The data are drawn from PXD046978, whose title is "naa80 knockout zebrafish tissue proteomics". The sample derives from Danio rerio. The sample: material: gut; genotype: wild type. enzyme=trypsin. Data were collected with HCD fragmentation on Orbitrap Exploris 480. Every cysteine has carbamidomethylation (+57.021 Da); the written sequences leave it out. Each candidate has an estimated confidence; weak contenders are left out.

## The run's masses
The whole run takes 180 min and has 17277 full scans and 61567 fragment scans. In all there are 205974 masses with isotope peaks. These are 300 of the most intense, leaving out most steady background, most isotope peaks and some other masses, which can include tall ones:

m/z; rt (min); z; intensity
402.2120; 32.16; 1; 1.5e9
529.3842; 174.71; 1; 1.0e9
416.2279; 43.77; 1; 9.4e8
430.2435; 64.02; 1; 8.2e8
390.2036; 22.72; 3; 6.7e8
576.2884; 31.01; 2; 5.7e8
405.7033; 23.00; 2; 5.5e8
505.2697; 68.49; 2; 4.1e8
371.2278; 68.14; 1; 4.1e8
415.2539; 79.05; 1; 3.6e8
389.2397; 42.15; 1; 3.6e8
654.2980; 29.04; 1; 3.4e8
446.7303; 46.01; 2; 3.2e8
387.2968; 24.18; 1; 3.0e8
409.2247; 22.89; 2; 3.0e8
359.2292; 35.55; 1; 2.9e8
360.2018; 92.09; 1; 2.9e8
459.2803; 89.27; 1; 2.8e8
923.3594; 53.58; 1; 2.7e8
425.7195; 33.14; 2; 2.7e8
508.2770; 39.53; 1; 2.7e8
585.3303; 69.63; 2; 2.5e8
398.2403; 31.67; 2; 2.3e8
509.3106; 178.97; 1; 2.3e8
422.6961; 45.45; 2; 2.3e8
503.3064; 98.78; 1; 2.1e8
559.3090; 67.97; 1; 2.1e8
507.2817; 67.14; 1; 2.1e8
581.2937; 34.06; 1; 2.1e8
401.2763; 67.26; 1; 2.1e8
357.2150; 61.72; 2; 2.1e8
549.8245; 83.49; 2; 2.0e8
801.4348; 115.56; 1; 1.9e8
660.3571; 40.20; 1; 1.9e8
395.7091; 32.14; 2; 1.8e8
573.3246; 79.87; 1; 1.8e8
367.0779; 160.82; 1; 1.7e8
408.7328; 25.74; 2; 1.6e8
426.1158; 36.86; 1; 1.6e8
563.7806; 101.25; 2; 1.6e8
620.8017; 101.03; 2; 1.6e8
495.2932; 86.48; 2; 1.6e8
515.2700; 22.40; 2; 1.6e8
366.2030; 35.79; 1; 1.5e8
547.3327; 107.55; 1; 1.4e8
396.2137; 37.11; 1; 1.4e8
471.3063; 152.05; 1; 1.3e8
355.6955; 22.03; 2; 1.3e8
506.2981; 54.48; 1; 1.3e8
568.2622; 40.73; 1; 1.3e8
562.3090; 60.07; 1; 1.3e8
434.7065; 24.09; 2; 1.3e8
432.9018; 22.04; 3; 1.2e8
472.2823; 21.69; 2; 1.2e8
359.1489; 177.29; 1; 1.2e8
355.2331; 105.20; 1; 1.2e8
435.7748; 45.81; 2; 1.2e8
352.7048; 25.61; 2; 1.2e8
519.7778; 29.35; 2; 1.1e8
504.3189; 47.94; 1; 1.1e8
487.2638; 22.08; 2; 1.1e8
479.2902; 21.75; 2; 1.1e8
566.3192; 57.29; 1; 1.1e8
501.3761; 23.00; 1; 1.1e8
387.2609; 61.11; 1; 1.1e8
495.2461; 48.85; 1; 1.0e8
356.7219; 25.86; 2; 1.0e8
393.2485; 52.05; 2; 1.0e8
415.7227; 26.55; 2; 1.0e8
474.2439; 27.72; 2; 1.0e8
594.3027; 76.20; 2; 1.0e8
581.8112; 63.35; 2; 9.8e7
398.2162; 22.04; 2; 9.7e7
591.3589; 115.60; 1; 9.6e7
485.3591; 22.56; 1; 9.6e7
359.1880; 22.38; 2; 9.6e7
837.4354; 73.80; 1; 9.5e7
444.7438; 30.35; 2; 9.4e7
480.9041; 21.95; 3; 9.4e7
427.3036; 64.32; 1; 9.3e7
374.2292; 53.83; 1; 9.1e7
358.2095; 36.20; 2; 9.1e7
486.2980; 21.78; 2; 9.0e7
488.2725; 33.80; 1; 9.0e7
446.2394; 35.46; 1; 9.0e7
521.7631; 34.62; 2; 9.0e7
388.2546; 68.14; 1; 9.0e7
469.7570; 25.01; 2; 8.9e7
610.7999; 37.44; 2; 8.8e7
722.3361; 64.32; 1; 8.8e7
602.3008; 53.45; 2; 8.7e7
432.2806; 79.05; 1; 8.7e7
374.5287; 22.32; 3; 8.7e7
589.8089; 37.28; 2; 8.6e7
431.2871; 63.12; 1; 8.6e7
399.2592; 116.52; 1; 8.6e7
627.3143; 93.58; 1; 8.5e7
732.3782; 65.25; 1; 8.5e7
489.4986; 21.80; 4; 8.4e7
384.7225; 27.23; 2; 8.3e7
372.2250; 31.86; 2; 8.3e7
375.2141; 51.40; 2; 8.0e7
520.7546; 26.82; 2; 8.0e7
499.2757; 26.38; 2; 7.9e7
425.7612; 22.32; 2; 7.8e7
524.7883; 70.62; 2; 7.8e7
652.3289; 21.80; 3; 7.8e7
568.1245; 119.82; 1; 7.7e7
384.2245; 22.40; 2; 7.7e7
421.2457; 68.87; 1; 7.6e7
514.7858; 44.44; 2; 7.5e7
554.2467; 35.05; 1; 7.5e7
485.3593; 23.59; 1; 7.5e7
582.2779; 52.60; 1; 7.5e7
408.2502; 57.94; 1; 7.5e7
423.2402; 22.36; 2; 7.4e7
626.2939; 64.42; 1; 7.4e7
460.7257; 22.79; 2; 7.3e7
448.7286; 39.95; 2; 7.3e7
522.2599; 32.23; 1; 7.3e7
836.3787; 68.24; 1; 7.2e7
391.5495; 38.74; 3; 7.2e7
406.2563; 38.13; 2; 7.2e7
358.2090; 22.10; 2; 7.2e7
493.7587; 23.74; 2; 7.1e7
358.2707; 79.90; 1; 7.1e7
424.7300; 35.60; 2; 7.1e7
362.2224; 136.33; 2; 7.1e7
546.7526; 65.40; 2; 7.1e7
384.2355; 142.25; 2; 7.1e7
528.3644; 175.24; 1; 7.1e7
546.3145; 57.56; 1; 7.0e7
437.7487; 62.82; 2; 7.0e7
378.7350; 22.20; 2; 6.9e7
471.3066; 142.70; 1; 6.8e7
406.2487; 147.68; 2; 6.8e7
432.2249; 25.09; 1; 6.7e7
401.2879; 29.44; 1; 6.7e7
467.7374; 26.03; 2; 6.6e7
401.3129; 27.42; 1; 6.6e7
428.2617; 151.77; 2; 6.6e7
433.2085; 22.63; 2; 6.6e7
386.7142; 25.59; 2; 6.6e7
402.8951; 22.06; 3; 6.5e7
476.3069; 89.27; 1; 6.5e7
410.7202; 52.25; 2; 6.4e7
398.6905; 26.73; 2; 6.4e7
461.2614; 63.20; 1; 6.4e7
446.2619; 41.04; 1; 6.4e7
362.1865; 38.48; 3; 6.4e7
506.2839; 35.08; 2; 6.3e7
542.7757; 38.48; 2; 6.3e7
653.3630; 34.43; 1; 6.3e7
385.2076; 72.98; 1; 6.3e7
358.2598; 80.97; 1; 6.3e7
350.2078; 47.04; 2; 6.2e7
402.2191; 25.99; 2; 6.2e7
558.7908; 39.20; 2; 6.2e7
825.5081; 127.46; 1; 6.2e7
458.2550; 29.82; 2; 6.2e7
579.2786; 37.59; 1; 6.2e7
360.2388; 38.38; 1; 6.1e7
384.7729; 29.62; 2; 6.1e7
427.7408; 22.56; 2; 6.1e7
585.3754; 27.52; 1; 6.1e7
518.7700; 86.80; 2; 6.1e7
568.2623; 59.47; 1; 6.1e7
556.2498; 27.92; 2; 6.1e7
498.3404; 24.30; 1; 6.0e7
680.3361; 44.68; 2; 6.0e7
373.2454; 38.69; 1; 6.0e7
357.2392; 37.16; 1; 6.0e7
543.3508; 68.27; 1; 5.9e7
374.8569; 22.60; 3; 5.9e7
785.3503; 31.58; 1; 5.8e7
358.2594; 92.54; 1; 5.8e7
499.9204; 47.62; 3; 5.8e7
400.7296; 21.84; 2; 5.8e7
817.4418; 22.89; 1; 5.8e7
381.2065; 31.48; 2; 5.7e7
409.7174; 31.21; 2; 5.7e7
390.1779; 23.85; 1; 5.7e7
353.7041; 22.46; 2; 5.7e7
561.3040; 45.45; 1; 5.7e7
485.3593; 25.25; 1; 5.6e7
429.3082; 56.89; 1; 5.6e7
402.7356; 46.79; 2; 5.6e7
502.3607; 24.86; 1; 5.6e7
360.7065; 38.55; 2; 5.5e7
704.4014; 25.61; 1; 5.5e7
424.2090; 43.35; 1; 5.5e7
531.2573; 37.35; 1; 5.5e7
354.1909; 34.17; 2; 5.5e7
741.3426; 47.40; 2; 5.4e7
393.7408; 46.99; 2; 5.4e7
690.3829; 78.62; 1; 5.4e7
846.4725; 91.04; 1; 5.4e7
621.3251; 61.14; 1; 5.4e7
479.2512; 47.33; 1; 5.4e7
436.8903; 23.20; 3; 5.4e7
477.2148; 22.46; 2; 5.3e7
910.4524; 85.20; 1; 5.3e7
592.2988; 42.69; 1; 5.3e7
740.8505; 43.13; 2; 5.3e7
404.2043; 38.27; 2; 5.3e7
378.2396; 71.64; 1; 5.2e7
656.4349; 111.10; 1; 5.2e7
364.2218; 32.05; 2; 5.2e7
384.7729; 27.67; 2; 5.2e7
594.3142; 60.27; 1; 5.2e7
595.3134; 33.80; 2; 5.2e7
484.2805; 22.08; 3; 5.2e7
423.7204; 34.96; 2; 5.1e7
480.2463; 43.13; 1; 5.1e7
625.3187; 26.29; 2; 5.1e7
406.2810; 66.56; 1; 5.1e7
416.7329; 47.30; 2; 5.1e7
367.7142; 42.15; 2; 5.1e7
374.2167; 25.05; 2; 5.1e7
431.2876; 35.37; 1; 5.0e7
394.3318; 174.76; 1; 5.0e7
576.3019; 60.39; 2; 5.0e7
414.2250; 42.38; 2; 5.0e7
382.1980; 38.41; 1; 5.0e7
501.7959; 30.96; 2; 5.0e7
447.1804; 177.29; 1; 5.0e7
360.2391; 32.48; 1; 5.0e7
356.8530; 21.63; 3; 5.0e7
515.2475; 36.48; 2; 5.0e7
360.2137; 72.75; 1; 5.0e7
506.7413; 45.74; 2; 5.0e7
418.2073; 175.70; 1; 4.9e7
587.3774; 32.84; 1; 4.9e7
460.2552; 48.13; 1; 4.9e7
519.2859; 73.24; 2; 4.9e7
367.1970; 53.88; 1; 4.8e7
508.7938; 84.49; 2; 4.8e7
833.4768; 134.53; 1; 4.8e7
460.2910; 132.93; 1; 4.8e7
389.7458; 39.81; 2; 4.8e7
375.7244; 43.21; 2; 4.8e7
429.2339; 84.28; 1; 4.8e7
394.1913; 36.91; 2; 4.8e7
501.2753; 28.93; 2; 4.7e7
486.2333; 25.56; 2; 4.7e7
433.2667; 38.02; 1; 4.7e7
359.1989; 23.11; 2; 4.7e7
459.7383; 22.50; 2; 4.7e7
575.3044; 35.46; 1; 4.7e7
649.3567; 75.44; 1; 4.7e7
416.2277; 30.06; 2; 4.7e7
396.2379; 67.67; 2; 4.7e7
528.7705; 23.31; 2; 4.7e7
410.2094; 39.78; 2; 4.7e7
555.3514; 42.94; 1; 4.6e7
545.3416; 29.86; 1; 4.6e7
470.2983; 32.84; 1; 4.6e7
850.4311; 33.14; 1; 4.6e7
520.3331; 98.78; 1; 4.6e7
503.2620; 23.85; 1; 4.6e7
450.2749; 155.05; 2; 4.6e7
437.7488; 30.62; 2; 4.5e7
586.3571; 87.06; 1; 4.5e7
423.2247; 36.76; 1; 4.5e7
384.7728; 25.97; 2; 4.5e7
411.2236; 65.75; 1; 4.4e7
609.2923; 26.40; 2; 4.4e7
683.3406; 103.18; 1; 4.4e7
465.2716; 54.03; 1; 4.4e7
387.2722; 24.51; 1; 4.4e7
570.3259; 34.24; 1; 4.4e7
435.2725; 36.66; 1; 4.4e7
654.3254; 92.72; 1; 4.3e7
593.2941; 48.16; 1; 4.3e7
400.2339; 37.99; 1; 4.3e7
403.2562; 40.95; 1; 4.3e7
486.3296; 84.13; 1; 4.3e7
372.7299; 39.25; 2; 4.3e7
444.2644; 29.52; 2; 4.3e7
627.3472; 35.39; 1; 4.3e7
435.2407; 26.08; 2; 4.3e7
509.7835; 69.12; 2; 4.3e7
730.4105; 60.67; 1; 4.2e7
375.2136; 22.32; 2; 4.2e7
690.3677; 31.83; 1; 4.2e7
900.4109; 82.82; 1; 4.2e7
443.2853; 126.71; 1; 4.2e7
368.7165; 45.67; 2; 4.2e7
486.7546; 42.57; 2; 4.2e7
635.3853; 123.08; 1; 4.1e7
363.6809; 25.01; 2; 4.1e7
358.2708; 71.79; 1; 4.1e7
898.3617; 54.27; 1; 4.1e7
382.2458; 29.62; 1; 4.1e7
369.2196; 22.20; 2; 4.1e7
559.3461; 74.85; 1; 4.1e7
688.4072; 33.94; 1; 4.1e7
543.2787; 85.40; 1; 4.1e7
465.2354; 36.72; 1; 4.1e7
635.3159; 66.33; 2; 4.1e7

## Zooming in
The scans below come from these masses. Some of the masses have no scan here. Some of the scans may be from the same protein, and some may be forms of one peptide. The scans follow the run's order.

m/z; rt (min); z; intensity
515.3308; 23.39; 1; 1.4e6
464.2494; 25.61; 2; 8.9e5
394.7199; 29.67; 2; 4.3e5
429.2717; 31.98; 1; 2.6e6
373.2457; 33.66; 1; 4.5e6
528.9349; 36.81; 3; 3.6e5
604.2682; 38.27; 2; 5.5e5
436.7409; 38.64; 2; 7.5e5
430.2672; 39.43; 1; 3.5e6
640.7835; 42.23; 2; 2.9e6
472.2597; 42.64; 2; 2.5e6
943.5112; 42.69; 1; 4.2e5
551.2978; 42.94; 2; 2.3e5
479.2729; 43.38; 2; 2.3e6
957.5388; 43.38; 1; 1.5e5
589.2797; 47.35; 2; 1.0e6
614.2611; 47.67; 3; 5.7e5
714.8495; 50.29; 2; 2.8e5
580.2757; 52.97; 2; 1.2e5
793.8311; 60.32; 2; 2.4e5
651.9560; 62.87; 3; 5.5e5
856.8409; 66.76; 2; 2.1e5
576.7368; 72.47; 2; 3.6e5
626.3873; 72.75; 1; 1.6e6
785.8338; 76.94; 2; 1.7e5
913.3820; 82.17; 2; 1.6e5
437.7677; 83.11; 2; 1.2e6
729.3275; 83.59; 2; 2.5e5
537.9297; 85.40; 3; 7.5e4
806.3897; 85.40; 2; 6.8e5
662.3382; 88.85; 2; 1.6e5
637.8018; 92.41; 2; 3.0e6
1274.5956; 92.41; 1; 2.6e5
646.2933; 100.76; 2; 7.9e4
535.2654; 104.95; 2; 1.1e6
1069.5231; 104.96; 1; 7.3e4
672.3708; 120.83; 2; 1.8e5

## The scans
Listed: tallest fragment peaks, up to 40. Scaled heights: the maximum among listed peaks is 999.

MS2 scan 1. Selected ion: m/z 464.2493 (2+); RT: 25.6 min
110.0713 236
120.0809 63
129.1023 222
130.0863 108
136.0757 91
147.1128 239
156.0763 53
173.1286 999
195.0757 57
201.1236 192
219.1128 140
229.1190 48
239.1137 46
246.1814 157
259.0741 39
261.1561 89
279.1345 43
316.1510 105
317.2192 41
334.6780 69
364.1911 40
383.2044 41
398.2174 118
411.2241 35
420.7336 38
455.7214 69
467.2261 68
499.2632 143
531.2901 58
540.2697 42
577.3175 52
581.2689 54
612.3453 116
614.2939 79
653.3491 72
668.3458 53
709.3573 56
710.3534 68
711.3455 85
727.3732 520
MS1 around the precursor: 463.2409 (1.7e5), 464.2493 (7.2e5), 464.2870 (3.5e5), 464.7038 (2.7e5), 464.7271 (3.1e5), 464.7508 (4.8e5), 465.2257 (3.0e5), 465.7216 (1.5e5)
Interpretation: SLDLTHNK (confidence 0.99)
Labelled peaks: 173.1286 -> a2; 727.3732 -> y6; 147.1128 -> y1; 110.0713 -> imm(H); 129.1023 -> y1-H2O; 201.1236 -> b2; 499.2632 -> y4; 398.2174 -> y3; 612.3453 -> y5; 130.0863 -> y1-NH3; 316.1510 -> b3; 261.1561 -> y2; 710.3534 -> y6-NH3; 467.2261 -> internal DLTH; 709.3573 -> y6-H2O; 229.1190 -> internal LD; 239.1137 -> internal TH; 364.1911 -> y6(2+); 420.7336 -> y7(2+); 411.2241 -> b4-H2O

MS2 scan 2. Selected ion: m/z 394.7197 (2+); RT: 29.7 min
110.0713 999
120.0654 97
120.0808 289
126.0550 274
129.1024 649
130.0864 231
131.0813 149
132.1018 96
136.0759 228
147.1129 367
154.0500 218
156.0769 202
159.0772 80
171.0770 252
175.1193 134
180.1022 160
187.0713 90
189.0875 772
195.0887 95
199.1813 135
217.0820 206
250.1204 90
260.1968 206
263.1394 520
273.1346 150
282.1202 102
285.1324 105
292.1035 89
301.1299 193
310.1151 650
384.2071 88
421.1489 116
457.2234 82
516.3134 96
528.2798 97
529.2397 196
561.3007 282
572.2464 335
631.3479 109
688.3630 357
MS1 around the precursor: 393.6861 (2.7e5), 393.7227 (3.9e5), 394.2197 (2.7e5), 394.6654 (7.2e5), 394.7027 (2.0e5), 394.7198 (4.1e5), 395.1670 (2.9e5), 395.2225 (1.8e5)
Interpretation: AVGWDLK (confidence 0.35)
Labelled peaks: 129.1024 -> y1-H2O; 147.1129 -> y1; 561.3007 -> y4; 130.0864 -> y1-NH3; 260.1968 -> y2; 529.2397 -> b5

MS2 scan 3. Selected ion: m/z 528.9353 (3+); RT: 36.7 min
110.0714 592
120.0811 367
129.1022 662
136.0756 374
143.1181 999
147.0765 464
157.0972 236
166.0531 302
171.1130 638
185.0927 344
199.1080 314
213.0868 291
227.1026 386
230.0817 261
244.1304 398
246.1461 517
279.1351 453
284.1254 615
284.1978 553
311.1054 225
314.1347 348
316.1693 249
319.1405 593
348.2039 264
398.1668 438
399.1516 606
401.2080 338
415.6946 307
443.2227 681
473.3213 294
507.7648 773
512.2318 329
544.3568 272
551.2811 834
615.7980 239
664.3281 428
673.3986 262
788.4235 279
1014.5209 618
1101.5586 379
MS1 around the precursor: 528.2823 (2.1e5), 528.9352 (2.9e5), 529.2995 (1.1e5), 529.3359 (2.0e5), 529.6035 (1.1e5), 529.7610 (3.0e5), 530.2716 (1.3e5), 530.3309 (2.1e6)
Interpretation: GLSPESPEDEAGIKR (confidence 0.99)
Labelled peaks: 143.1181 -> a2; 551.2811 -> y10(2+); 507.7648 -> y9(2+); 443.2227 -> y12(3+); 171.1130 -> b2; 1014.5209 -> y9; 664.3281 -> y12(2+); 1101.5586 -> y10; 314.1347 -> internal SPE; 473.3213 -> y4; 788.4235 -> y7; 544.3568 -> y5; 673.3986 -> y6; 615.7980 -> y11(2+)

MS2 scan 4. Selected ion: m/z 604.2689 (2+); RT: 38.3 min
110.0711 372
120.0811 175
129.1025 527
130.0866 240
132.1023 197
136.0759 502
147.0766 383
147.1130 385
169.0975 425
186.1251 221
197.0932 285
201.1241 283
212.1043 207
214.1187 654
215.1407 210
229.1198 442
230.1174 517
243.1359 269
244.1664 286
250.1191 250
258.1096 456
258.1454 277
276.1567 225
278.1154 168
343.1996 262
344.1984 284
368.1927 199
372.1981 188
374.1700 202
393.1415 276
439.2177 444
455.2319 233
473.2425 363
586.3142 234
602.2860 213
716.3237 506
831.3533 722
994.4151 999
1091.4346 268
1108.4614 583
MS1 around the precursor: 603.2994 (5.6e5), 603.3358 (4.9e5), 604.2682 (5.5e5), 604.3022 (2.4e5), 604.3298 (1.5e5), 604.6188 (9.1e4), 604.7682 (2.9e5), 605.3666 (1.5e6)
Interpretation: VNYDNYYEK (confidence 0.99)
Labelled peaks: 994.4151 -> y7; 831.3533 -> y6; 214.1187 -> b2; 1108.4614 -> y8; 129.1025 -> y1-H2O; 716.3237 -> y5; 136.0759 -> imm(Y); 439.2177 -> y3; 147.1130 -> y1; 197.0932 -> b2-NH3; 258.1454 -> y2-H2O; 393.1415 -> internal NYD; 1091.4346 -> y8-NH3; 250.1191 -> internal NY-CO; 130.0866 -> y1-NH3; 276.1567 -> y2; 186.1251 -> a2; 602.2860 -> y4; 278.1154 -> internal NY

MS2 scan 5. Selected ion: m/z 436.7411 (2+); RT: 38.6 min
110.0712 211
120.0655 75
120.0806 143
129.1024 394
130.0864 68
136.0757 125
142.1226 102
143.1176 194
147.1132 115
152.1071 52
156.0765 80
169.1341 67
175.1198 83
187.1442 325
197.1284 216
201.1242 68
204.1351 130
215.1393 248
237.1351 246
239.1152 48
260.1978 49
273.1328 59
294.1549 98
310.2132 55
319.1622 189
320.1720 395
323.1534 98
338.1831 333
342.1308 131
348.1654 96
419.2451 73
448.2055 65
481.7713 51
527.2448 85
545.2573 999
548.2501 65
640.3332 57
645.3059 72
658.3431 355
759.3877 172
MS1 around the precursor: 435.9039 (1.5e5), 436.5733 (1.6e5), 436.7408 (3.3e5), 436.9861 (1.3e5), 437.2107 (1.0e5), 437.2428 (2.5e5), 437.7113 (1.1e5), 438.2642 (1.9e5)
Interpretation: LTLPEDGK (confidence 0.99)
Labelled peaks: 545.2573 -> y5; 129.1024 -> y1-H2O; 658.3431 -> y6; 187.1442 -> a2; 215.1393 -> b2; 197.1284 -> b2-H2O; 319.1622 -> y3; 759.3877 -> y7; 342.1308 -> internal PED; 204.1351 -> y2; 147.1132 -> y1; 527.2448 -> y5-H2O; 130.0864 -> y1-NH3; 448.2055 -> y4; 273.1328 -> y5(2+); 640.3332 -> y6-H2O; 310.2132 -> b3-H2O

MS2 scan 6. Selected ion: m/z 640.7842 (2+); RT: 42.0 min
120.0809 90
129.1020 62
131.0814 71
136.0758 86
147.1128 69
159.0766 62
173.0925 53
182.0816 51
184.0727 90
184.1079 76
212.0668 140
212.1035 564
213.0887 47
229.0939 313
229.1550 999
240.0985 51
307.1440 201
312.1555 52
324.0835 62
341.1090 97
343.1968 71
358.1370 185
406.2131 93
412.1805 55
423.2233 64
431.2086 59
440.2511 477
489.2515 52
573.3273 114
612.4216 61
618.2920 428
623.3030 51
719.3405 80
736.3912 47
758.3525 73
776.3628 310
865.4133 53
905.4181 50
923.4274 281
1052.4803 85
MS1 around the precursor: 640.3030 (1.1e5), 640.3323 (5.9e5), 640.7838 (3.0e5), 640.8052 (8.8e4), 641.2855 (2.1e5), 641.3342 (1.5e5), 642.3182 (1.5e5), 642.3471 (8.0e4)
Interpretation: NNEFGTPDVCK (confidence 0.99)
Labelled peaks: 618.2920 -> y5; 229.0939 -> b2; 776.3628 -> y7; 923.4274 -> y8; 307.1440 -> y2; 358.1370 -> b3; 212.0668 -> b2-NH3; 341.1090 -> b3-NH3; 406.2131 -> y3; 120.0809 -> imm(F); 1052.4803 -> y9; 719.3405 -> y6; 758.3525 -> y7-H2O; 131.0814 -> internal GT-CO; 147.1128 -> y1; 159.0766 -> internal GT; 129.1020 -> y1-H2O; 312.1555 -> internal PDV; 905.4181 -> y8-H2O; 213.0887 -> internal PD

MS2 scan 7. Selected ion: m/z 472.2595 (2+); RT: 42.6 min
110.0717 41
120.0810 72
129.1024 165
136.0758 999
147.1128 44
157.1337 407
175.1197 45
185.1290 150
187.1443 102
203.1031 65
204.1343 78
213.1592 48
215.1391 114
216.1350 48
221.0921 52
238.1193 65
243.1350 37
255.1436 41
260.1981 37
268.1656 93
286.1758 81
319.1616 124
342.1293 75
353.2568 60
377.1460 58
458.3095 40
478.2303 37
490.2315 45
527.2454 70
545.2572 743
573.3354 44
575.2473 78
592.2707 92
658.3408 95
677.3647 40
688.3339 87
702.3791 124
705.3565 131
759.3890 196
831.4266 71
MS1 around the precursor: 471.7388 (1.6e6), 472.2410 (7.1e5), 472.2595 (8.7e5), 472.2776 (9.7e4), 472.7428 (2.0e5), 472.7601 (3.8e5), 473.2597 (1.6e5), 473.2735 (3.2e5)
Relative to scan 5, the neutral mass is about 71.04 Da heavier. Shared peaks include that scan's y1, y2, y3, y5, y6 and y7. Moved by the same mass: scan 5's b2 to 286.1758 (b3 here).
Interpretation: ALTLPEDGK (confidence 0.99)
Labelled peaks: 545.2572 -> y5; 157.1337 -> a2; 759.3890 -> y7; 129.1024 -> y1-H2O; 185.1290 -> b2; 319.1616 -> y3; 215.1391 -> internal LT; 187.1443 -> internal LT-CO; 658.3408 -> y6; 268.1656 -> b3-H2O; 286.1758 -> b3; 204.1343 -> y2; 342.1293 -> internal PED; 527.2454 -> y5-H2O; 147.1128 -> y1

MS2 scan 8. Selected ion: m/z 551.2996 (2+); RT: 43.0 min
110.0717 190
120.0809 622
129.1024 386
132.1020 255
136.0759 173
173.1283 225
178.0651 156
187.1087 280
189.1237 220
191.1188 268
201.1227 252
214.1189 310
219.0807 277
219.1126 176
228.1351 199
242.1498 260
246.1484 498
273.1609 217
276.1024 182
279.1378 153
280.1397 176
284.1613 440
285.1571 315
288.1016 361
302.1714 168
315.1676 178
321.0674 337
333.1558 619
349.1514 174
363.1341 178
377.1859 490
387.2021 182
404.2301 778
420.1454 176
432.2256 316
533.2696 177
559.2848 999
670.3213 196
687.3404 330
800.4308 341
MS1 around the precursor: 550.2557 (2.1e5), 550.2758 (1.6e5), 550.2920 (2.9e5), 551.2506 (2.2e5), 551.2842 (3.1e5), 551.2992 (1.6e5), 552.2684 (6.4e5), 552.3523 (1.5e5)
Interpretation: TSLLQPTDAR (confidence 0.70)
Labelled peaks: 559.2848 -> y5; 284.1613 -> b3-H2O; 800.4308 -> y7; 687.3404 -> y6; 670.3213 -> y6-NH3; 302.1714 -> b3

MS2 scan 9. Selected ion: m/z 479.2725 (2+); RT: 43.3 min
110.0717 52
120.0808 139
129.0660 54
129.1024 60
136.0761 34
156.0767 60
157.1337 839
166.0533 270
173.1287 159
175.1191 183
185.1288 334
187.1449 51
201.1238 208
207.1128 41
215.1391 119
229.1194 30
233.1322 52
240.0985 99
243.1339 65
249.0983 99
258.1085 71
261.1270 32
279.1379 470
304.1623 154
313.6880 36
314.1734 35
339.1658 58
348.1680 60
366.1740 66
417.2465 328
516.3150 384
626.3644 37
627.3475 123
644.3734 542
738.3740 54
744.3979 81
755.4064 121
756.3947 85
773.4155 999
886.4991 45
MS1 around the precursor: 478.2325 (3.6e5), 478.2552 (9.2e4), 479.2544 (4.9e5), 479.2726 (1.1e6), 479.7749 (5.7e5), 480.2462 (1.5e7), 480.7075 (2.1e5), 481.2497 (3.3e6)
Interpretation: ALEQVIER (confidence 0.99)
Labelled peaks: 773.4155 -> y6; 157.1337 -> a2; 644.3734 -> y5; 516.3150 -> y4; 185.1288 -> b2; 417.2465 -> y3; 175.1191 -> y1; 304.1623 -> y2; 627.3475 -> y5-NH3; 755.4064 -> y6-H2O; 215.1391 -> internal LE-CO; 240.0985 -> internal EQ-H2O; 756.3947 -> y6-NH3; 258.1085 -> internal EQ; 243.1339 -> internal LE; 886.4991 -> y7; 626.3644 -> y5-H2O; 313.6880 -> y5-H2O(2+); 314.1734 -> b3

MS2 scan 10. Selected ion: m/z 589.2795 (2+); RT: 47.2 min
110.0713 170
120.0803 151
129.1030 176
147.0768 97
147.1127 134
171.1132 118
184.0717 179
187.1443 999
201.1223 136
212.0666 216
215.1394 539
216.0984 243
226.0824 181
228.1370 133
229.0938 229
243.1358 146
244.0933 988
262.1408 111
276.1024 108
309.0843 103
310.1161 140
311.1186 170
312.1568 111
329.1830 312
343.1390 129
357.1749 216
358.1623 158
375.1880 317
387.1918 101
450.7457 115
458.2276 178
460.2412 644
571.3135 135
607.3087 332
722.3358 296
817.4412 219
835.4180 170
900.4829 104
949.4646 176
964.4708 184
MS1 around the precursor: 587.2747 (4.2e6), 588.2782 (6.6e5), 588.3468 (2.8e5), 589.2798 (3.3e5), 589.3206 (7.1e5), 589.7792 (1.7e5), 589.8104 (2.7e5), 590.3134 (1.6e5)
Interpretation: NNNLDFPTDK (confidence 0.99)
Labelled peaks: 460.2412 -> y4; 607.3087 -> y5; 722.3358 -> y6; 229.0938 -> b2; 212.0666 -> b2-NH3; 129.1030 -> y1-H2O; 949.4646 -> y8; 835.4180 -> y7; 120.0803 -> imm(F); 147.1127 -> y1; 343.1390 -> b3; 262.1408 -> y2

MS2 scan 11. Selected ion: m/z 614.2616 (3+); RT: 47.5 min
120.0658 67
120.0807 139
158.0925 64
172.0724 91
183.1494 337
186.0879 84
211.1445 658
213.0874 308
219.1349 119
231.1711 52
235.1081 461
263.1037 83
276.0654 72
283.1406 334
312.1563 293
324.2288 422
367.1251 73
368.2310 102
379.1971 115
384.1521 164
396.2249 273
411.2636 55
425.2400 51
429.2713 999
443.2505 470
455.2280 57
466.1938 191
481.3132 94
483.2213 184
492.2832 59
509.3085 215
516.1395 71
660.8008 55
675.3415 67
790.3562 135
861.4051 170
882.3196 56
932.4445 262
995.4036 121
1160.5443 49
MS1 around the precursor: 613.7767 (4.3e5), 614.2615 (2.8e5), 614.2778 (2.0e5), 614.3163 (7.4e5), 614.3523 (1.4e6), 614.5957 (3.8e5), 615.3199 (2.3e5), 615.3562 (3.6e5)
Interpretation: DFEECDIAADEENRK (confidence 0.98)
Labelled peaks: 235.1081 -> a2; 932.4445 -> y8; 861.4051 -> y7; 120.0807 -> imm(F); 790.3562 -> y6; 263.1037 -> b2; 675.3415 -> y5; 660.8008 -> y11(2+); 1160.5443 -> y10

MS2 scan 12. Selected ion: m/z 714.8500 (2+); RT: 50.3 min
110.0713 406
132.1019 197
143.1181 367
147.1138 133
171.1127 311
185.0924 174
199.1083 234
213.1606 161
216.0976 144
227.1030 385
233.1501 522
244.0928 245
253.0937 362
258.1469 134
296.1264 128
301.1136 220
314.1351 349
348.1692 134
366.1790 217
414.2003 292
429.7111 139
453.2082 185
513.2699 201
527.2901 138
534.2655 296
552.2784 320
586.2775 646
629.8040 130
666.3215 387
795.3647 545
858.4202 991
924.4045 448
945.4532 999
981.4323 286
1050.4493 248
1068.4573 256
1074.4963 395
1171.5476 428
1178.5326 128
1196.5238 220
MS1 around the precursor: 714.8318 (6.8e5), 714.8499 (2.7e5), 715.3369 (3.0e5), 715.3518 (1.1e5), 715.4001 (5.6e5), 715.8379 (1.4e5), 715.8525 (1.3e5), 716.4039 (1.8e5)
Relative to scan 3, this peptide measures about 156.10 Da lighter. Recurring here: scan 3's b2. Shifted by that mass, divided by the ion's charge: scan 3's y9 to 858.4202 (y8 here), y9(2+) to 429.7111 (y8(2+) here), y10 to 945.4532 (y9 here), y12(2+) to 586.2775 (y11(2+) here).
Interpretation: GLSPESPEDEAGIK (confidence 0.90)
Labelled peaks: 945.4532 -> y9; 858.4202 -> y8; 586.2775 -> y11(2+); 1171.5476 -> y11; 1074.4963 -> y10; 143.1181 -> a2; 314.1351 -> internal SPE; 171.1127 -> b2; 429.7111 -> y8(2+); 258.1469 -> b3; 147.1138 -> y1; 296.1264 -> internal SPE-H2O

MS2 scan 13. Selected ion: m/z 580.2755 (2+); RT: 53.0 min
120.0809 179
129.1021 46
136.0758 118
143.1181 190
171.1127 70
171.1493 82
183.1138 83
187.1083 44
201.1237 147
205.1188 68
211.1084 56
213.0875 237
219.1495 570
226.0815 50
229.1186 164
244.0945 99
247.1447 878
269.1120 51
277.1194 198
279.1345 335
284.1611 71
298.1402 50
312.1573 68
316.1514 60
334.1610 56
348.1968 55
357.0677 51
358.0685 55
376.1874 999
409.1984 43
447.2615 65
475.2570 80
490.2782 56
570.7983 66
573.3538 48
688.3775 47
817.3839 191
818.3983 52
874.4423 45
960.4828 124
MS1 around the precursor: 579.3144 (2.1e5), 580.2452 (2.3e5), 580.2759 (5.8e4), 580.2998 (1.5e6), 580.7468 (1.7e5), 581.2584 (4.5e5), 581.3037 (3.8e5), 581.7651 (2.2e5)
Interpretation: ENVPDDFRPA (confidence 0.60)
Labelled peaks: 817.3839 -> y7; 120.0809 -> imm(F); 244.0945 -> b2; 490.2782 -> y4; 226.0815 -> b2-H2O; 187.1083 -> y2; 409.1984 -> y7(2+)

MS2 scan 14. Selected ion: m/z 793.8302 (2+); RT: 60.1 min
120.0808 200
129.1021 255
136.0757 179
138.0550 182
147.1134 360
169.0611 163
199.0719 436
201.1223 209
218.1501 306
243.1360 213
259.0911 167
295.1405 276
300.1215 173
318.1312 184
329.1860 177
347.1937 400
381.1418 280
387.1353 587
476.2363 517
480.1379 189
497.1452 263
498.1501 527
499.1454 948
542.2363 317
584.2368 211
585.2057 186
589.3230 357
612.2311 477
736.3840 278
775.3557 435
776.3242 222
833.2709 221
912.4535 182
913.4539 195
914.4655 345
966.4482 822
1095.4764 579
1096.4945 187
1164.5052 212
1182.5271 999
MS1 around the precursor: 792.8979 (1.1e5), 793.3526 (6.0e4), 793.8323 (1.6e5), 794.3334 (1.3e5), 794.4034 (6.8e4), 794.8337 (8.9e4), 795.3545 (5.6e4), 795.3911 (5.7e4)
Interpretation: EGSMSEDDFIEEAK (confidence 0.85) / EGAM(ox)SEDDFIEEAK (confidence 0.05)
Labelled peaks, assuming the first: 1182.5271 -> y10; 966.4482 -> y8; 387.1353 -> b4-H2O; 1095.4764 -> y9; 476.2363 -> y4; 347.1937 -> y3; 147.1134 -> y1; 589.3230 -> y5; 218.1501 -> y2; 736.3840 -> y6; 129.1021 -> y1-H2O; 833.2709 -> b8-H2O; 243.1360 -> internal IE; 1164.5052 -> y10-H2O; 201.1223 -> y2-NH3; 120.0808 -> imm(F); 329.1860 -> y3-H2O; 259.0911 -> internal EE; 169.0611 -> b2-H2O

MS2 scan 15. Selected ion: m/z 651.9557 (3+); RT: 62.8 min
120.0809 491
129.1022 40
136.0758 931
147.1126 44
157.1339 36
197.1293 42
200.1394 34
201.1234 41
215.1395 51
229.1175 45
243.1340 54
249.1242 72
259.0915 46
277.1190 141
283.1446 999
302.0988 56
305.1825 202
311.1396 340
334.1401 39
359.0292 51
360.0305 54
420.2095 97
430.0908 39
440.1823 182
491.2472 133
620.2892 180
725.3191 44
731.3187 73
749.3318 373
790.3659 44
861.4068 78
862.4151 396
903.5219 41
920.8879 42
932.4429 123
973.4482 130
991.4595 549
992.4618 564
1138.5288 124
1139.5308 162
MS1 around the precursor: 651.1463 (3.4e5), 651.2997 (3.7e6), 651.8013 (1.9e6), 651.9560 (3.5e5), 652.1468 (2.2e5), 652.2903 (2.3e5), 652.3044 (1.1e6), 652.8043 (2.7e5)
Against scan 11, this peptide measures about 113.08 Da heavier. Shared peaks include that scan's y6, y7 and y8.
Interpretation: IDFEECDIAADEENRK (confidence 0.90)
Labelled peaks: 120.0809 -> imm(F); 932.4429 -> y8; 861.4068 -> y7; 229.1175 -> b2; 790.3659 -> y6; 147.1126 -> y1; 725.3191 -> y12(2+); 920.8879 -> y15(2+); 201.1234 -> a2; 129.1022 -> y1-H2O
Another precursor seems to contribute: YFEIEEADGTK, 2+, precursor 651.30. Ions: 305.1825 -> y3; 311.1396 -> b2; 420.2095 -> y4; 440.1823 -> b3; 491.2472 -> y5; 620.2892 -> y6; 749.3318 -> y7; 862.4151 -> y8; 991.4595 -> y9; 1138.5288 -> y10

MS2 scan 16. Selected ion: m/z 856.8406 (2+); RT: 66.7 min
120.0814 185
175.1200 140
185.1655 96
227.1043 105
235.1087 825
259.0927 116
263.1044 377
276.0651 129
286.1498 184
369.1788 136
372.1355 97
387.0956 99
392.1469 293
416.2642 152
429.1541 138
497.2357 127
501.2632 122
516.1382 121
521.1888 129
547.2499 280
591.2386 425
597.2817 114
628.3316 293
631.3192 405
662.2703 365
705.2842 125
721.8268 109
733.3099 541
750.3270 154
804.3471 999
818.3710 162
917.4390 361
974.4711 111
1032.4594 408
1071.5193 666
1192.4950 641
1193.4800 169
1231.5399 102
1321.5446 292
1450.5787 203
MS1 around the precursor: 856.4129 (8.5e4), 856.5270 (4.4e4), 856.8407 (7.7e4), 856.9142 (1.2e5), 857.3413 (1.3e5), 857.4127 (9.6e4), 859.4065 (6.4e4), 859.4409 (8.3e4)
Relative to scan 11, this peptide measures about 128.10 Da lighter. Shared peaks include that scan's b2. Moved by the same mass: that scan's y5 to 547.2499 (y4 here), y6 to 662.2703 (y5 here), y7 to 733.3099 (y6 here), y8 to 804.3471 (y7 here), y10 to 1032.4594 (y9 here).
Interpretation: DFEECDIAADEENR (confidence 0.99)
Labelled peaks: 804.3471 -> y7; 235.1087 -> a2; 1192.4950 -> y10; 733.3099 -> y6; 1032.4594 -> y9; 263.1044 -> b2; 662.2703 -> y5; 917.4390 -> y8; 392.1469 -> b3; 1321.5446 -> y11; 547.2499 -> y4; 1450.5787 -> y12; 120.0814 -> imm(F); 175.1200 -> y1; 276.0651 -> internal CD; 521.1888 -> b4; 259.0927 -> internal EE

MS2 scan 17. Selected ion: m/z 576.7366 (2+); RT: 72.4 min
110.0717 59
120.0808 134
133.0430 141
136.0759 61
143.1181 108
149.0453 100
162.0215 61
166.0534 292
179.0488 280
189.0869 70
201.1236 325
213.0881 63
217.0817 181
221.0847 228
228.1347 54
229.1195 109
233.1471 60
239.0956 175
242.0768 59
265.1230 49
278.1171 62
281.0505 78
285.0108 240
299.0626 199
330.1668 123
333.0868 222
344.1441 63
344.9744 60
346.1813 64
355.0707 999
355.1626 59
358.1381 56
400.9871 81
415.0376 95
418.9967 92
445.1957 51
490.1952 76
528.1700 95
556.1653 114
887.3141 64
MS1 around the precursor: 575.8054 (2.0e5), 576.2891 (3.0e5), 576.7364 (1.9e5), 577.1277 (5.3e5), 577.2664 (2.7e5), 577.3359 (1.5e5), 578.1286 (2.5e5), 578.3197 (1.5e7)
Relative to scan 6, the neutral mass is about 128.10 Da lighter. Recurring here: scan 6's b3. Shifted by that mass: that scan's y2 to 179.0488 (y1 here), y3 to 278.1171 (y2 here), y5 to 490.1952 (y4 here).
Interpretation: NNEFGTPDVC (confidence 0.80)
Labelled peaks: 179.0488 -> y1; 133.0430 -> imm(C(cam)); 120.0808 -> imm(F); 490.1952 -> y4; 278.1171 -> y2; 358.1381 -> b3

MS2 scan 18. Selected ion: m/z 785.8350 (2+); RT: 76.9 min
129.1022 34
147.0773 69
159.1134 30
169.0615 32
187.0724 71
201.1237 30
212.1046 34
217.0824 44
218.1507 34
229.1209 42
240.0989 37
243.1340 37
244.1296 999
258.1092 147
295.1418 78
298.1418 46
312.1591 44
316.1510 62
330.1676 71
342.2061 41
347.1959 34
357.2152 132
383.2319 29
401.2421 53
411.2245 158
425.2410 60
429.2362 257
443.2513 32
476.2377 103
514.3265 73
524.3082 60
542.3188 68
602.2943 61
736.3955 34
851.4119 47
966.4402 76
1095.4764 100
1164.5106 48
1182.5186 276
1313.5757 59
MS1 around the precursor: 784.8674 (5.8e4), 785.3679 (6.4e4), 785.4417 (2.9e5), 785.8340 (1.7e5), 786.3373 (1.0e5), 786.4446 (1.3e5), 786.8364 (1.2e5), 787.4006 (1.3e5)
Interpretation: EGAMSEDDFIEEAK (confidence 0.99)
Labelled peaks: 1182.5186 -> y10; 258.1092 -> b3; 476.2377 -> y4; 1095.4764 -> y9; 966.4402 -> y8; 187.0724 -> b2; 330.1676 -> y3-NH3; 1313.5757 -> y11; 1164.5106 -> y10-H2O; 851.4119 -> y7; 240.0989 -> b3-H2O; 347.1959 -> y3; 218.1507 -> y2; 736.3955 -> y6; 129.1022 -> y1-H2O; 169.0615 -> b2-H2O; 201.1237 -> y2-NH3

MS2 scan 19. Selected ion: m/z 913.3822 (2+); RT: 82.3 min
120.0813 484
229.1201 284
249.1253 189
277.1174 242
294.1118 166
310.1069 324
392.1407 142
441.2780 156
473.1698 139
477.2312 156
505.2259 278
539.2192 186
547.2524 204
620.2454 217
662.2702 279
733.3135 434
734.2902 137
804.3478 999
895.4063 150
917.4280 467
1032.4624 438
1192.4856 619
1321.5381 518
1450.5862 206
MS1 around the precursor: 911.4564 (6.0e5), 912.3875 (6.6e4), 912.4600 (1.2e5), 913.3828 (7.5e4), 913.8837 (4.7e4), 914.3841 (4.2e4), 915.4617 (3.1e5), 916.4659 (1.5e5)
Against scan 16, the neutral mass is about 113.08 Da heavier. Shared peaks include scan 16's y5, y6, y7, y8, y9, y10, y11 and y12. Shifted by that mass: that scan's b3 to 505.2259 (b4 here).
Interpretation: IDFEECDIAADEENR (confidence 0.99)
Labelled peaks: 804.3478 -> y7; 1192.4856 -> y10; 1321.5381 -> y11; 120.0813 -> imm(F); 917.4280 -> y8; 1032.4624 -> y9; 733.3135 -> y6; 229.1201 -> b2; 662.2702 -> y5; 505.2259 -> b4; 277.1174 -> internal FE; 1450.5862 -> y12; 547.2524 -> y4; 249.1253 -> internal FE-CO

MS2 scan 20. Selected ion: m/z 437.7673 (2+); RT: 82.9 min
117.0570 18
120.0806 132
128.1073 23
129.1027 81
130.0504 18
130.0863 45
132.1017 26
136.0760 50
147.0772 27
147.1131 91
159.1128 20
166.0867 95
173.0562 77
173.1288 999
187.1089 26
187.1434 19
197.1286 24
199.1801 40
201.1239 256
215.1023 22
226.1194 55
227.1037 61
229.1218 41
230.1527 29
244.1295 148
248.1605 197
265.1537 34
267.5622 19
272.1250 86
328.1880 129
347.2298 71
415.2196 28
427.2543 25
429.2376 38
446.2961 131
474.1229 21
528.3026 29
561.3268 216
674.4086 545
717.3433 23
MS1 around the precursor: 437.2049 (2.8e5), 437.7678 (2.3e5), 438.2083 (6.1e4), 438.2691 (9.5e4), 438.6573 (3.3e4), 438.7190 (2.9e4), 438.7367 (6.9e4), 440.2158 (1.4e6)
Interpretation: SLLDVVTK (confidence 0.99)
Labelled peaks: 173.1288 -> a2; 674.4086 -> y6; 201.1239 -> b2; 561.3268 -> y5; 248.1605 -> y2; 446.2961 -> y4; 328.1880 -> internal LDV; 147.1131 -> y1; 129.1027 -> y1-H2O; 347.2298 -> y3; 130.0863 -> y1-NH3; 429.2376 -> b4; 528.3026 -> b5; 230.1527 -> y2-H2O; 415.2196 -> internal DVVT; 187.1089 -> internal DV-CO; 427.2543 -> internal LDVV; 215.1023 -> internal DV

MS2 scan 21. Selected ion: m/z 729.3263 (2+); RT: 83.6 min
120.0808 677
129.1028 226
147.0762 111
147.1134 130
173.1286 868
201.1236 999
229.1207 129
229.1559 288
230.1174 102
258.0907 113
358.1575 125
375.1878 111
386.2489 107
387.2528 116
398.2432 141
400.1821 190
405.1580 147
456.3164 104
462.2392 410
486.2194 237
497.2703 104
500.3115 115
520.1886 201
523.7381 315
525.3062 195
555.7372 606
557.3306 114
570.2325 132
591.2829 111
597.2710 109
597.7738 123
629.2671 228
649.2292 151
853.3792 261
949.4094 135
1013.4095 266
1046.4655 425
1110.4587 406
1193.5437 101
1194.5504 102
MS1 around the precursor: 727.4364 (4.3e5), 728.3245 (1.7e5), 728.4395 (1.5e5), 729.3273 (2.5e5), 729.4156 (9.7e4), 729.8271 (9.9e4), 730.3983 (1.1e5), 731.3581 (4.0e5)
Interpretation: TVFPCFDEPAM(ox)K (confidence 0.99)
Labelled peaks: 201.1236 -> b2; 173.1286 -> a2; 120.0808 -> imm(F); 555.7372 -> y9(2+); 1046.4655 -> y9-CH4SO; 462.2392 -> y4; 1110.4587 -> y9; 523.7381 -> y9-CH4SO(2+); 1013.4095 -> y8; 853.3792 -> y7; 629.2671 -> y10(2+); 129.1028 -> y1-H2O; 520.1886 -> internal PCFD; 649.2292 -> internal PCFDE; 405.1580 -> internal FPC; 398.2432 -> y4-CH4SO; 949.4094 -> y8-CH4SO; 147.1134 -> y1; 597.7738 -> y10-CH4SO(2+) isotope; 258.0907 -> internal PC; 591.2829 -> y5; 597.2710 -> y10-CH4SO(2+)

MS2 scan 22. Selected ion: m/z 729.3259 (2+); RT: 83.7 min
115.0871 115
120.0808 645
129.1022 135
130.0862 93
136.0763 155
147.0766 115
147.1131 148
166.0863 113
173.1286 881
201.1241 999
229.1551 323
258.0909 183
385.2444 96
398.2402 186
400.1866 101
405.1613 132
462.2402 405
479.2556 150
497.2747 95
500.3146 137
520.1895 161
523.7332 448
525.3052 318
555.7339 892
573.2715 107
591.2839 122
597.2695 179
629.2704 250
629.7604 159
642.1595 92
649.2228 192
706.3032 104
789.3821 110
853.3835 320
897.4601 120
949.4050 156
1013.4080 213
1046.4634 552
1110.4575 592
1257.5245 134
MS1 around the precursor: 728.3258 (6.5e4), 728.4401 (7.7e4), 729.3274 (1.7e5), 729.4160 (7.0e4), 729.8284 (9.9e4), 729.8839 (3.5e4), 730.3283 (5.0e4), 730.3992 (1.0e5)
The same precursor as scan 21 and at about the same time. Recurring here: that scan's y1, y4, y5, y7, y8, y9, y9(2+) and y10(2+).
Interpretation: TVFPCFDEPAM(ox)K (confidence 0.99)
Labelled peaks: 201.1241 -> b2; 555.7339 -> y9(2+); 173.1286 -> a2; 120.0808 -> imm(F); 1110.4575 -> y9; 1046.4634 -> y9-CH4SO; 523.7332 -> y9-CH4SO(2+); 462.2402 -> y4; 853.3835 -> y7; 629.2704 -> y10(2+); 1013.4080 -> y8; 398.2402 -> y4-CH4SO; 258.0909 -> internal PC; 597.2695 -> y10-CH4SO(2+); 520.1895 -> internal PCFD; 949.4050 -> y8-CH4SO; 147.1131 -> y1; 129.1022 -> y1-H2O; 1257.5245 -> y10; 405.1613 -> internal FPC; 591.2839 -> y5; 789.3821 -> y7-CH4SO; 573.2715 -> y5-H2O; 706.3032 -> y6; 130.0862 -> y1-NH3

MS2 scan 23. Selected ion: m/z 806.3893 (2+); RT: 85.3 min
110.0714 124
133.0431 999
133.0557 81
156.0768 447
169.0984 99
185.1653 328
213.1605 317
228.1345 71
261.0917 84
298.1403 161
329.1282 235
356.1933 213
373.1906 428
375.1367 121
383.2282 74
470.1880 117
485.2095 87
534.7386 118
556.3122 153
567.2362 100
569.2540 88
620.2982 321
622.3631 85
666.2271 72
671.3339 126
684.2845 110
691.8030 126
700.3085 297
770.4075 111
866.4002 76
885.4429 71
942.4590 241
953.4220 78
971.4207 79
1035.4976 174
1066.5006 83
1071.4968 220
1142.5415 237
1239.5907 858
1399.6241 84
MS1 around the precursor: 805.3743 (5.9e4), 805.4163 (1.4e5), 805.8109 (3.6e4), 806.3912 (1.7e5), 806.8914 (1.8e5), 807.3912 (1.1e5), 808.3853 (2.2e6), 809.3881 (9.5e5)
Interpretation: VLCPAEGDVDSISIH (confidence 0.99)
Labelled peaks: 133.0431 -> imm(C(cam)); 1239.5907 -> y12; 156.0768 -> y1; 373.1906 -> b3; 185.1653 -> a2; 620.2982 -> y12(2+); 213.1605 -> b2; 700.3085 -> y13(2+); 942.4590 -> y9; 1142.5415 -> y11; 329.1282 -> internal CPA; 1071.4968 -> y10; 356.1933 -> y3; 298.1403 -> internal PAE; 556.3122 -> y5; 671.3339 -> y6; 110.0714 -> imm(H); 470.1880 -> internal PAEGD; 770.4075 -> y7; 169.0984 -> internal PA; 1399.6241 -> y13; 885.4429 -> y8

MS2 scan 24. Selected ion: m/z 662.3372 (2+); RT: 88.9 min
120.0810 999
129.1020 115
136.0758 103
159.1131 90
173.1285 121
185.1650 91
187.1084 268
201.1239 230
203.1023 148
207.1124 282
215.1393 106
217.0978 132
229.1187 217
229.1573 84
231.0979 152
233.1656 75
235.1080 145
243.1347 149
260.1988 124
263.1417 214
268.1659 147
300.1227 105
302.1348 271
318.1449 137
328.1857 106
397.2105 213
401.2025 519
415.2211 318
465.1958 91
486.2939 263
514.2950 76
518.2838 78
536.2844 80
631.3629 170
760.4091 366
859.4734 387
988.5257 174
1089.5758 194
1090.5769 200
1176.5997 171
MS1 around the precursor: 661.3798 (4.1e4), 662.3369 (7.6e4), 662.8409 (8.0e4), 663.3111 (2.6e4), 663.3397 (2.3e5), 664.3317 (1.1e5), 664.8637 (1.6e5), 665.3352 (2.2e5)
Interpretation: FSTEVELEELK (confidence 0.99)
Labelled peaks: 120.0810 -> imm(F); 859.4734 -> y7; 760.4091 -> y6; 207.1124 -> a2; 201.1239 -> internal EV-CO; 229.1187 -> internal EV; 1090.5769 -> y9 isotope; 1089.5758 -> y9; 988.5257 -> y8; 1176.5997 -> y10; 631.3629 -> y5; 231.0979 -> internal TE; 243.1347 -> internal EL; 203.1023 -> internal TE-CO; 235.1080 -> b2; 318.1449 -> b3-H2O; 217.0978 -> b2-H2O; 260.1988 -> y2; 129.1020 -> y1-H2O; 215.1393 -> internal EL-CO; 465.1958 -> b4; 536.2844 -> y9-H2O(2+); 518.2838 -> y4

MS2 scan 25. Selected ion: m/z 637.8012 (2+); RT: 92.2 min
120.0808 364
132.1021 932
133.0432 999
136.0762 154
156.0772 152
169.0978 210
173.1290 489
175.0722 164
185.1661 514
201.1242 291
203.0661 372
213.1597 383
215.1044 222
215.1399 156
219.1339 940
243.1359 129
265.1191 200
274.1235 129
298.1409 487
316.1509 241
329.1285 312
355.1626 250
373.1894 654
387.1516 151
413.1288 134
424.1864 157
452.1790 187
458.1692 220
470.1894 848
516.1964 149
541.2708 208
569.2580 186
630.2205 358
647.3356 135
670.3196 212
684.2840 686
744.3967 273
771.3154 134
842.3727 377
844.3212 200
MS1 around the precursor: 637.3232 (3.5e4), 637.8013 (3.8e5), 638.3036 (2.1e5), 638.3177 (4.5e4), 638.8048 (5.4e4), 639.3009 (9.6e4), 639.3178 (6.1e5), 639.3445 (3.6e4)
Compared with scan 23, the neutral mass is about 337.18 Da lighter. The peaks in common include scan 23's b2 and b3. Shifted by that mass: scan 23's y5 to 219.1339 (y2 here).
Interpretation: VLCPAEGDVDSI (confidence 0.99)
Labelled peaks: 133.0432 -> imm(C(cam)); 219.1339 -> y2; 132.1021 -> y1; 470.1894 -> internal PAEGD; 373.1894 -> b3; 185.1661 -> a2; 298.1409 -> internal PAE; 213.1597 -> b2; 842.3727 -> b8; 329.1285 -> internal CPA; 201.1242 -> y2-H2O; 355.1626 -> internal PAEG; 316.1509 -> y3-H2O; 458.1692 -> internal CPAE; 670.3196 -> b6; 569.2580 -> internal PAEGDV; 387.1516 -> internal GDVD

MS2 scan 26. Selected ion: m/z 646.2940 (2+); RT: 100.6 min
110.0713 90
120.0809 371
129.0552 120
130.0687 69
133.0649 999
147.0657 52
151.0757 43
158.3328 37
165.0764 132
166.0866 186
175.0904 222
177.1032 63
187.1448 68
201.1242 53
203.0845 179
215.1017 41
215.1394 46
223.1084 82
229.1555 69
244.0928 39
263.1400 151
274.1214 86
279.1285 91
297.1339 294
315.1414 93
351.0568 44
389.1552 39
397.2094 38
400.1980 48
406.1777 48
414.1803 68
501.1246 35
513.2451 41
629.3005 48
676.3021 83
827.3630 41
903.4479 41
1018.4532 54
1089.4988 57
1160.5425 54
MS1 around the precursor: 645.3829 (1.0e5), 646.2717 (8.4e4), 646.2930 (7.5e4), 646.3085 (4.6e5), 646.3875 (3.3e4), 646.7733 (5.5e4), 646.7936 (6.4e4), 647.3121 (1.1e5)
Interpretation: MAADQVFEHPF (confidence 0.99)
Labelled peaks: 120.0809 -> imm(F); 175.0904 -> a2; 166.0866 -> y1; 203.0845 -> b2; 263.1400 -> y2; 110.0713 -> imm(H); 274.1214 -> b3; 676.3021 -> y5; 414.1803 -> internal FEH; 1089.4988 -> y9; 1160.5425 -> y10; 1018.4532 -> y8; 400.1980 -> y3; 903.4479 -> y7; 513.2451 -> internal VFEH; 389.1552 -> b4

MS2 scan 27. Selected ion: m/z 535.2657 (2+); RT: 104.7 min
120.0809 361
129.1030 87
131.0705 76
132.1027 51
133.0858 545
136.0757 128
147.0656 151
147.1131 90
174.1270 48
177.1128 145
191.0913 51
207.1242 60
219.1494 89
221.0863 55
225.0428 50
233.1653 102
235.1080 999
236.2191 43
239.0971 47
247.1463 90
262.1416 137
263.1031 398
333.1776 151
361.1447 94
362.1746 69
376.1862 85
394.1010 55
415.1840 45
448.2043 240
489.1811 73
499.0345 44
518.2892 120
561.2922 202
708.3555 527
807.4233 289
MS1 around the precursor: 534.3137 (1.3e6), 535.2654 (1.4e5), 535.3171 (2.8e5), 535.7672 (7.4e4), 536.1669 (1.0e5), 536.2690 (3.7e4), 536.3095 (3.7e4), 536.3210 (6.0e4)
Interpretation: DFVFIDADK (confidence 0.99)
Labelled peaks: 235.1080 -> a2; 708.3555 -> y6; 263.1031 -> b2; 120.0809 -> imm(F); 807.4233 -> y7; 448.2043 -> y4; 561.2922 -> y5; 333.1776 -> y3; 262.1416 -> y2; 147.1131 -> y1; 247.1463 -> internal FV; 219.1494 -> internal FV-CO; 129.1030 -> y1-H2O; 376.1862 -> internal FID; 362.1746 -> b3; 415.1840 -> internal IDAD

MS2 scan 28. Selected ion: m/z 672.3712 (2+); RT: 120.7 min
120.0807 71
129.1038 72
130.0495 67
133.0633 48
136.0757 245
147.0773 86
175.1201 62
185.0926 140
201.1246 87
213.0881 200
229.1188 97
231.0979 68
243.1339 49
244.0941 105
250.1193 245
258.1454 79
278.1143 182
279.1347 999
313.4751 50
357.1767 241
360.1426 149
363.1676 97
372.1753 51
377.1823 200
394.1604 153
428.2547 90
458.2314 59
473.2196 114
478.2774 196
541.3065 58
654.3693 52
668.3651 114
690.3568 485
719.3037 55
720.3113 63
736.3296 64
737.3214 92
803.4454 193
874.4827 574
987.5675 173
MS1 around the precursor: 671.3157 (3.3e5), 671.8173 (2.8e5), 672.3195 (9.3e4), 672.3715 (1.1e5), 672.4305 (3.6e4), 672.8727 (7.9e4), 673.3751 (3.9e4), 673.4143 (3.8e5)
Interpretation: IDQIALPDFGVR (confidence 0.99)
Labelled peaks: 874.4827 -> y8; 690.3568 -> y6; 357.1767 -> b3; 478.2774 -> y4; 803.4454 -> y7; 987.5675 -> y9; 229.1188 -> b2; 201.1246 -> a2; 120.0807 -> imm(F); 175.1201 -> y1; 541.3065 -> b5

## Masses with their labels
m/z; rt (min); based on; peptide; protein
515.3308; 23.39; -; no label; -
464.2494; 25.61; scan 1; SLDLTHNK; cd68
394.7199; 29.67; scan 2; AVGWDLK (only a guess); anpeplb, if the peptide is right
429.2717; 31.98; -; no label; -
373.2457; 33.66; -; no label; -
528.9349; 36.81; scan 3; GLSPESPEDEAGIKR; lypla2
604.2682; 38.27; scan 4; VNYDNYYEK; Catechol O-methyltransferase domain-containing protein 1 isoform X1 (A0AC58GZK0)
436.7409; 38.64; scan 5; LTLPEDGK; Catechol O-methyltransferase domain-containing protein 1 isoform X1 (A0AC58GZK0)
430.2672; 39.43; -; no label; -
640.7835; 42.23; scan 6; NNEFGTPDVCK; cd68
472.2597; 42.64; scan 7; ALTLPEDGK; Catechol O-methyltransferase domain-containing protein 1 isoform X1 (A0AC58GZK0)
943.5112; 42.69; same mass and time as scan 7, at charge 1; ALTLPEDGK; Catechol O-methyltransferase domain-containing protein 1 isoform X1 (A0AC58GZK0)
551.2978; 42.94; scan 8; TSLLQPTDAR (uncertain); anpeplb, if the peptide is right
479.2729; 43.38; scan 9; ALEQVIER; anpeplb
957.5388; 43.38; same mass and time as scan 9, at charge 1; ALEQVIER; anpeplb
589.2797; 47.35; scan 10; NNNLDFPTDK; si:ch211-117n7.7
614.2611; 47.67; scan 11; DFEECDIAADEENRK; sh3bgrl
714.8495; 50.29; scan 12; GLSPESPEDEAGIK; lypla2
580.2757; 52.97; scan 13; ENVPDDFRPA (uncertain); sh3bgrl, if the peptide is right
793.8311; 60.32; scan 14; EGSMSEDDFIEEAK; -
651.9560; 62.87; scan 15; IDFEECDIAADEENRK; sh3bgrl
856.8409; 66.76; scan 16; DFEECDIAADEENR; sh3bgrl
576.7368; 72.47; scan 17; NNEFGTPDVC (uncertain); cd68, if the peptide is right
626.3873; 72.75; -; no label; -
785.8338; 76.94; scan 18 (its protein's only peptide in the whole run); EGAMSEDDFIEEAK; tec (rests on one peptide)
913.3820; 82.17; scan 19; IDFEECDIAADEENR; sh3bgrl
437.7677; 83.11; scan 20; SLLDVVTK; anpeplb
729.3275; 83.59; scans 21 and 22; TVFPCFDEPAM(ox)K; anpeplb
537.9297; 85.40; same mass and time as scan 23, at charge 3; VLCPAEGDVDSISIH; Catechol O-methyltransferase domain-containing protein 1 isoform X1 (A0AC58GZK0)
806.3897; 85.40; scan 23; VLCPAEGDVDSISIH; Catechol O-methyltransferase domain-containing protein 1 isoform X1 (A0AC58GZK0)
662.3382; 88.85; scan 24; FSTEVELEELK; anpeplb
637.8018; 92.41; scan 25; VLCPAEGDVDSI; Catechol O-methyltransferase domain-containing protein 1 isoform X1 (A0AC58GZK0)
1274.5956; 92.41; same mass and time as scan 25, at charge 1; VLCPAEGDVDSI; Catechol O-methyltransferase domain-containing protein 1 isoform X1 (A0AC58GZK0)
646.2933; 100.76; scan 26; MAADQVFEHPF; si:ch211-117n7.7
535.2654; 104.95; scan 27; DFVFIDADK; Catechol O-methyltransferase domain-containing protein 1 isoform X1 (A0AC58GZK0)
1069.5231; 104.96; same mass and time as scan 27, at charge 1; DFVFIDADK; Catechol O-methyltransferase domain-containing protein 1 isoform X1 (A0AC58GZK0)
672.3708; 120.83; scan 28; IDQIALPDFGVR; anpeplb

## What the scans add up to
- Scans 1 and 6: 2 peptides of Lysosome-associated membrane glycoprotein 1 (cd68, A0ACD6B5I3). These scans cover residues 279-286 and 294-304 of its 345 residues. Scan 17 may belong here too.
- Scans 3 and 12: 2 peptides of Acyl-protein thioesterase 2 isoform X1 (lypla2, A0AC58HXN1). These scans cover residues 80-94 of its 232 residues.
- Scans 4, 5, 7, 23, 25 and 27: 6 peptides of Catechol O-methyltransferase domain-containing protein 1 isoform X1 (LOC101884692, A0AC58GZK0). These scans cover residues 115-123, 174-191 and 213-227 of its 256 residues.
- Scans 9, 20, 21, 22, 24 and 28: 5 peptides of Alanyl (Membrane) aminopeptidase-like b isoform X1 (anpeplb, A0AC58HTJ3). These scans cover residues 213-224, 335-346, 880-887, 889-899 and 916-923 of its 946 residues. Scans 2 and 8 may belong here too.
- Scans 10 and 26: 2 peptides of Monoacylglycerol lipase ABHD12-like (si:ch211-117n7.7, Q0P4E4). These scans cover residues 231-241 and 261-270 of its 347 residues.
- Scans 11, 15, 16 and 19: 4 peptides of SH3 domain-binding glutamic acid-rich-like protein (sh3bgrl, Q7T2A8). These scans cover residues 32-47 of its 115 residues. Scan 13 may belong here too.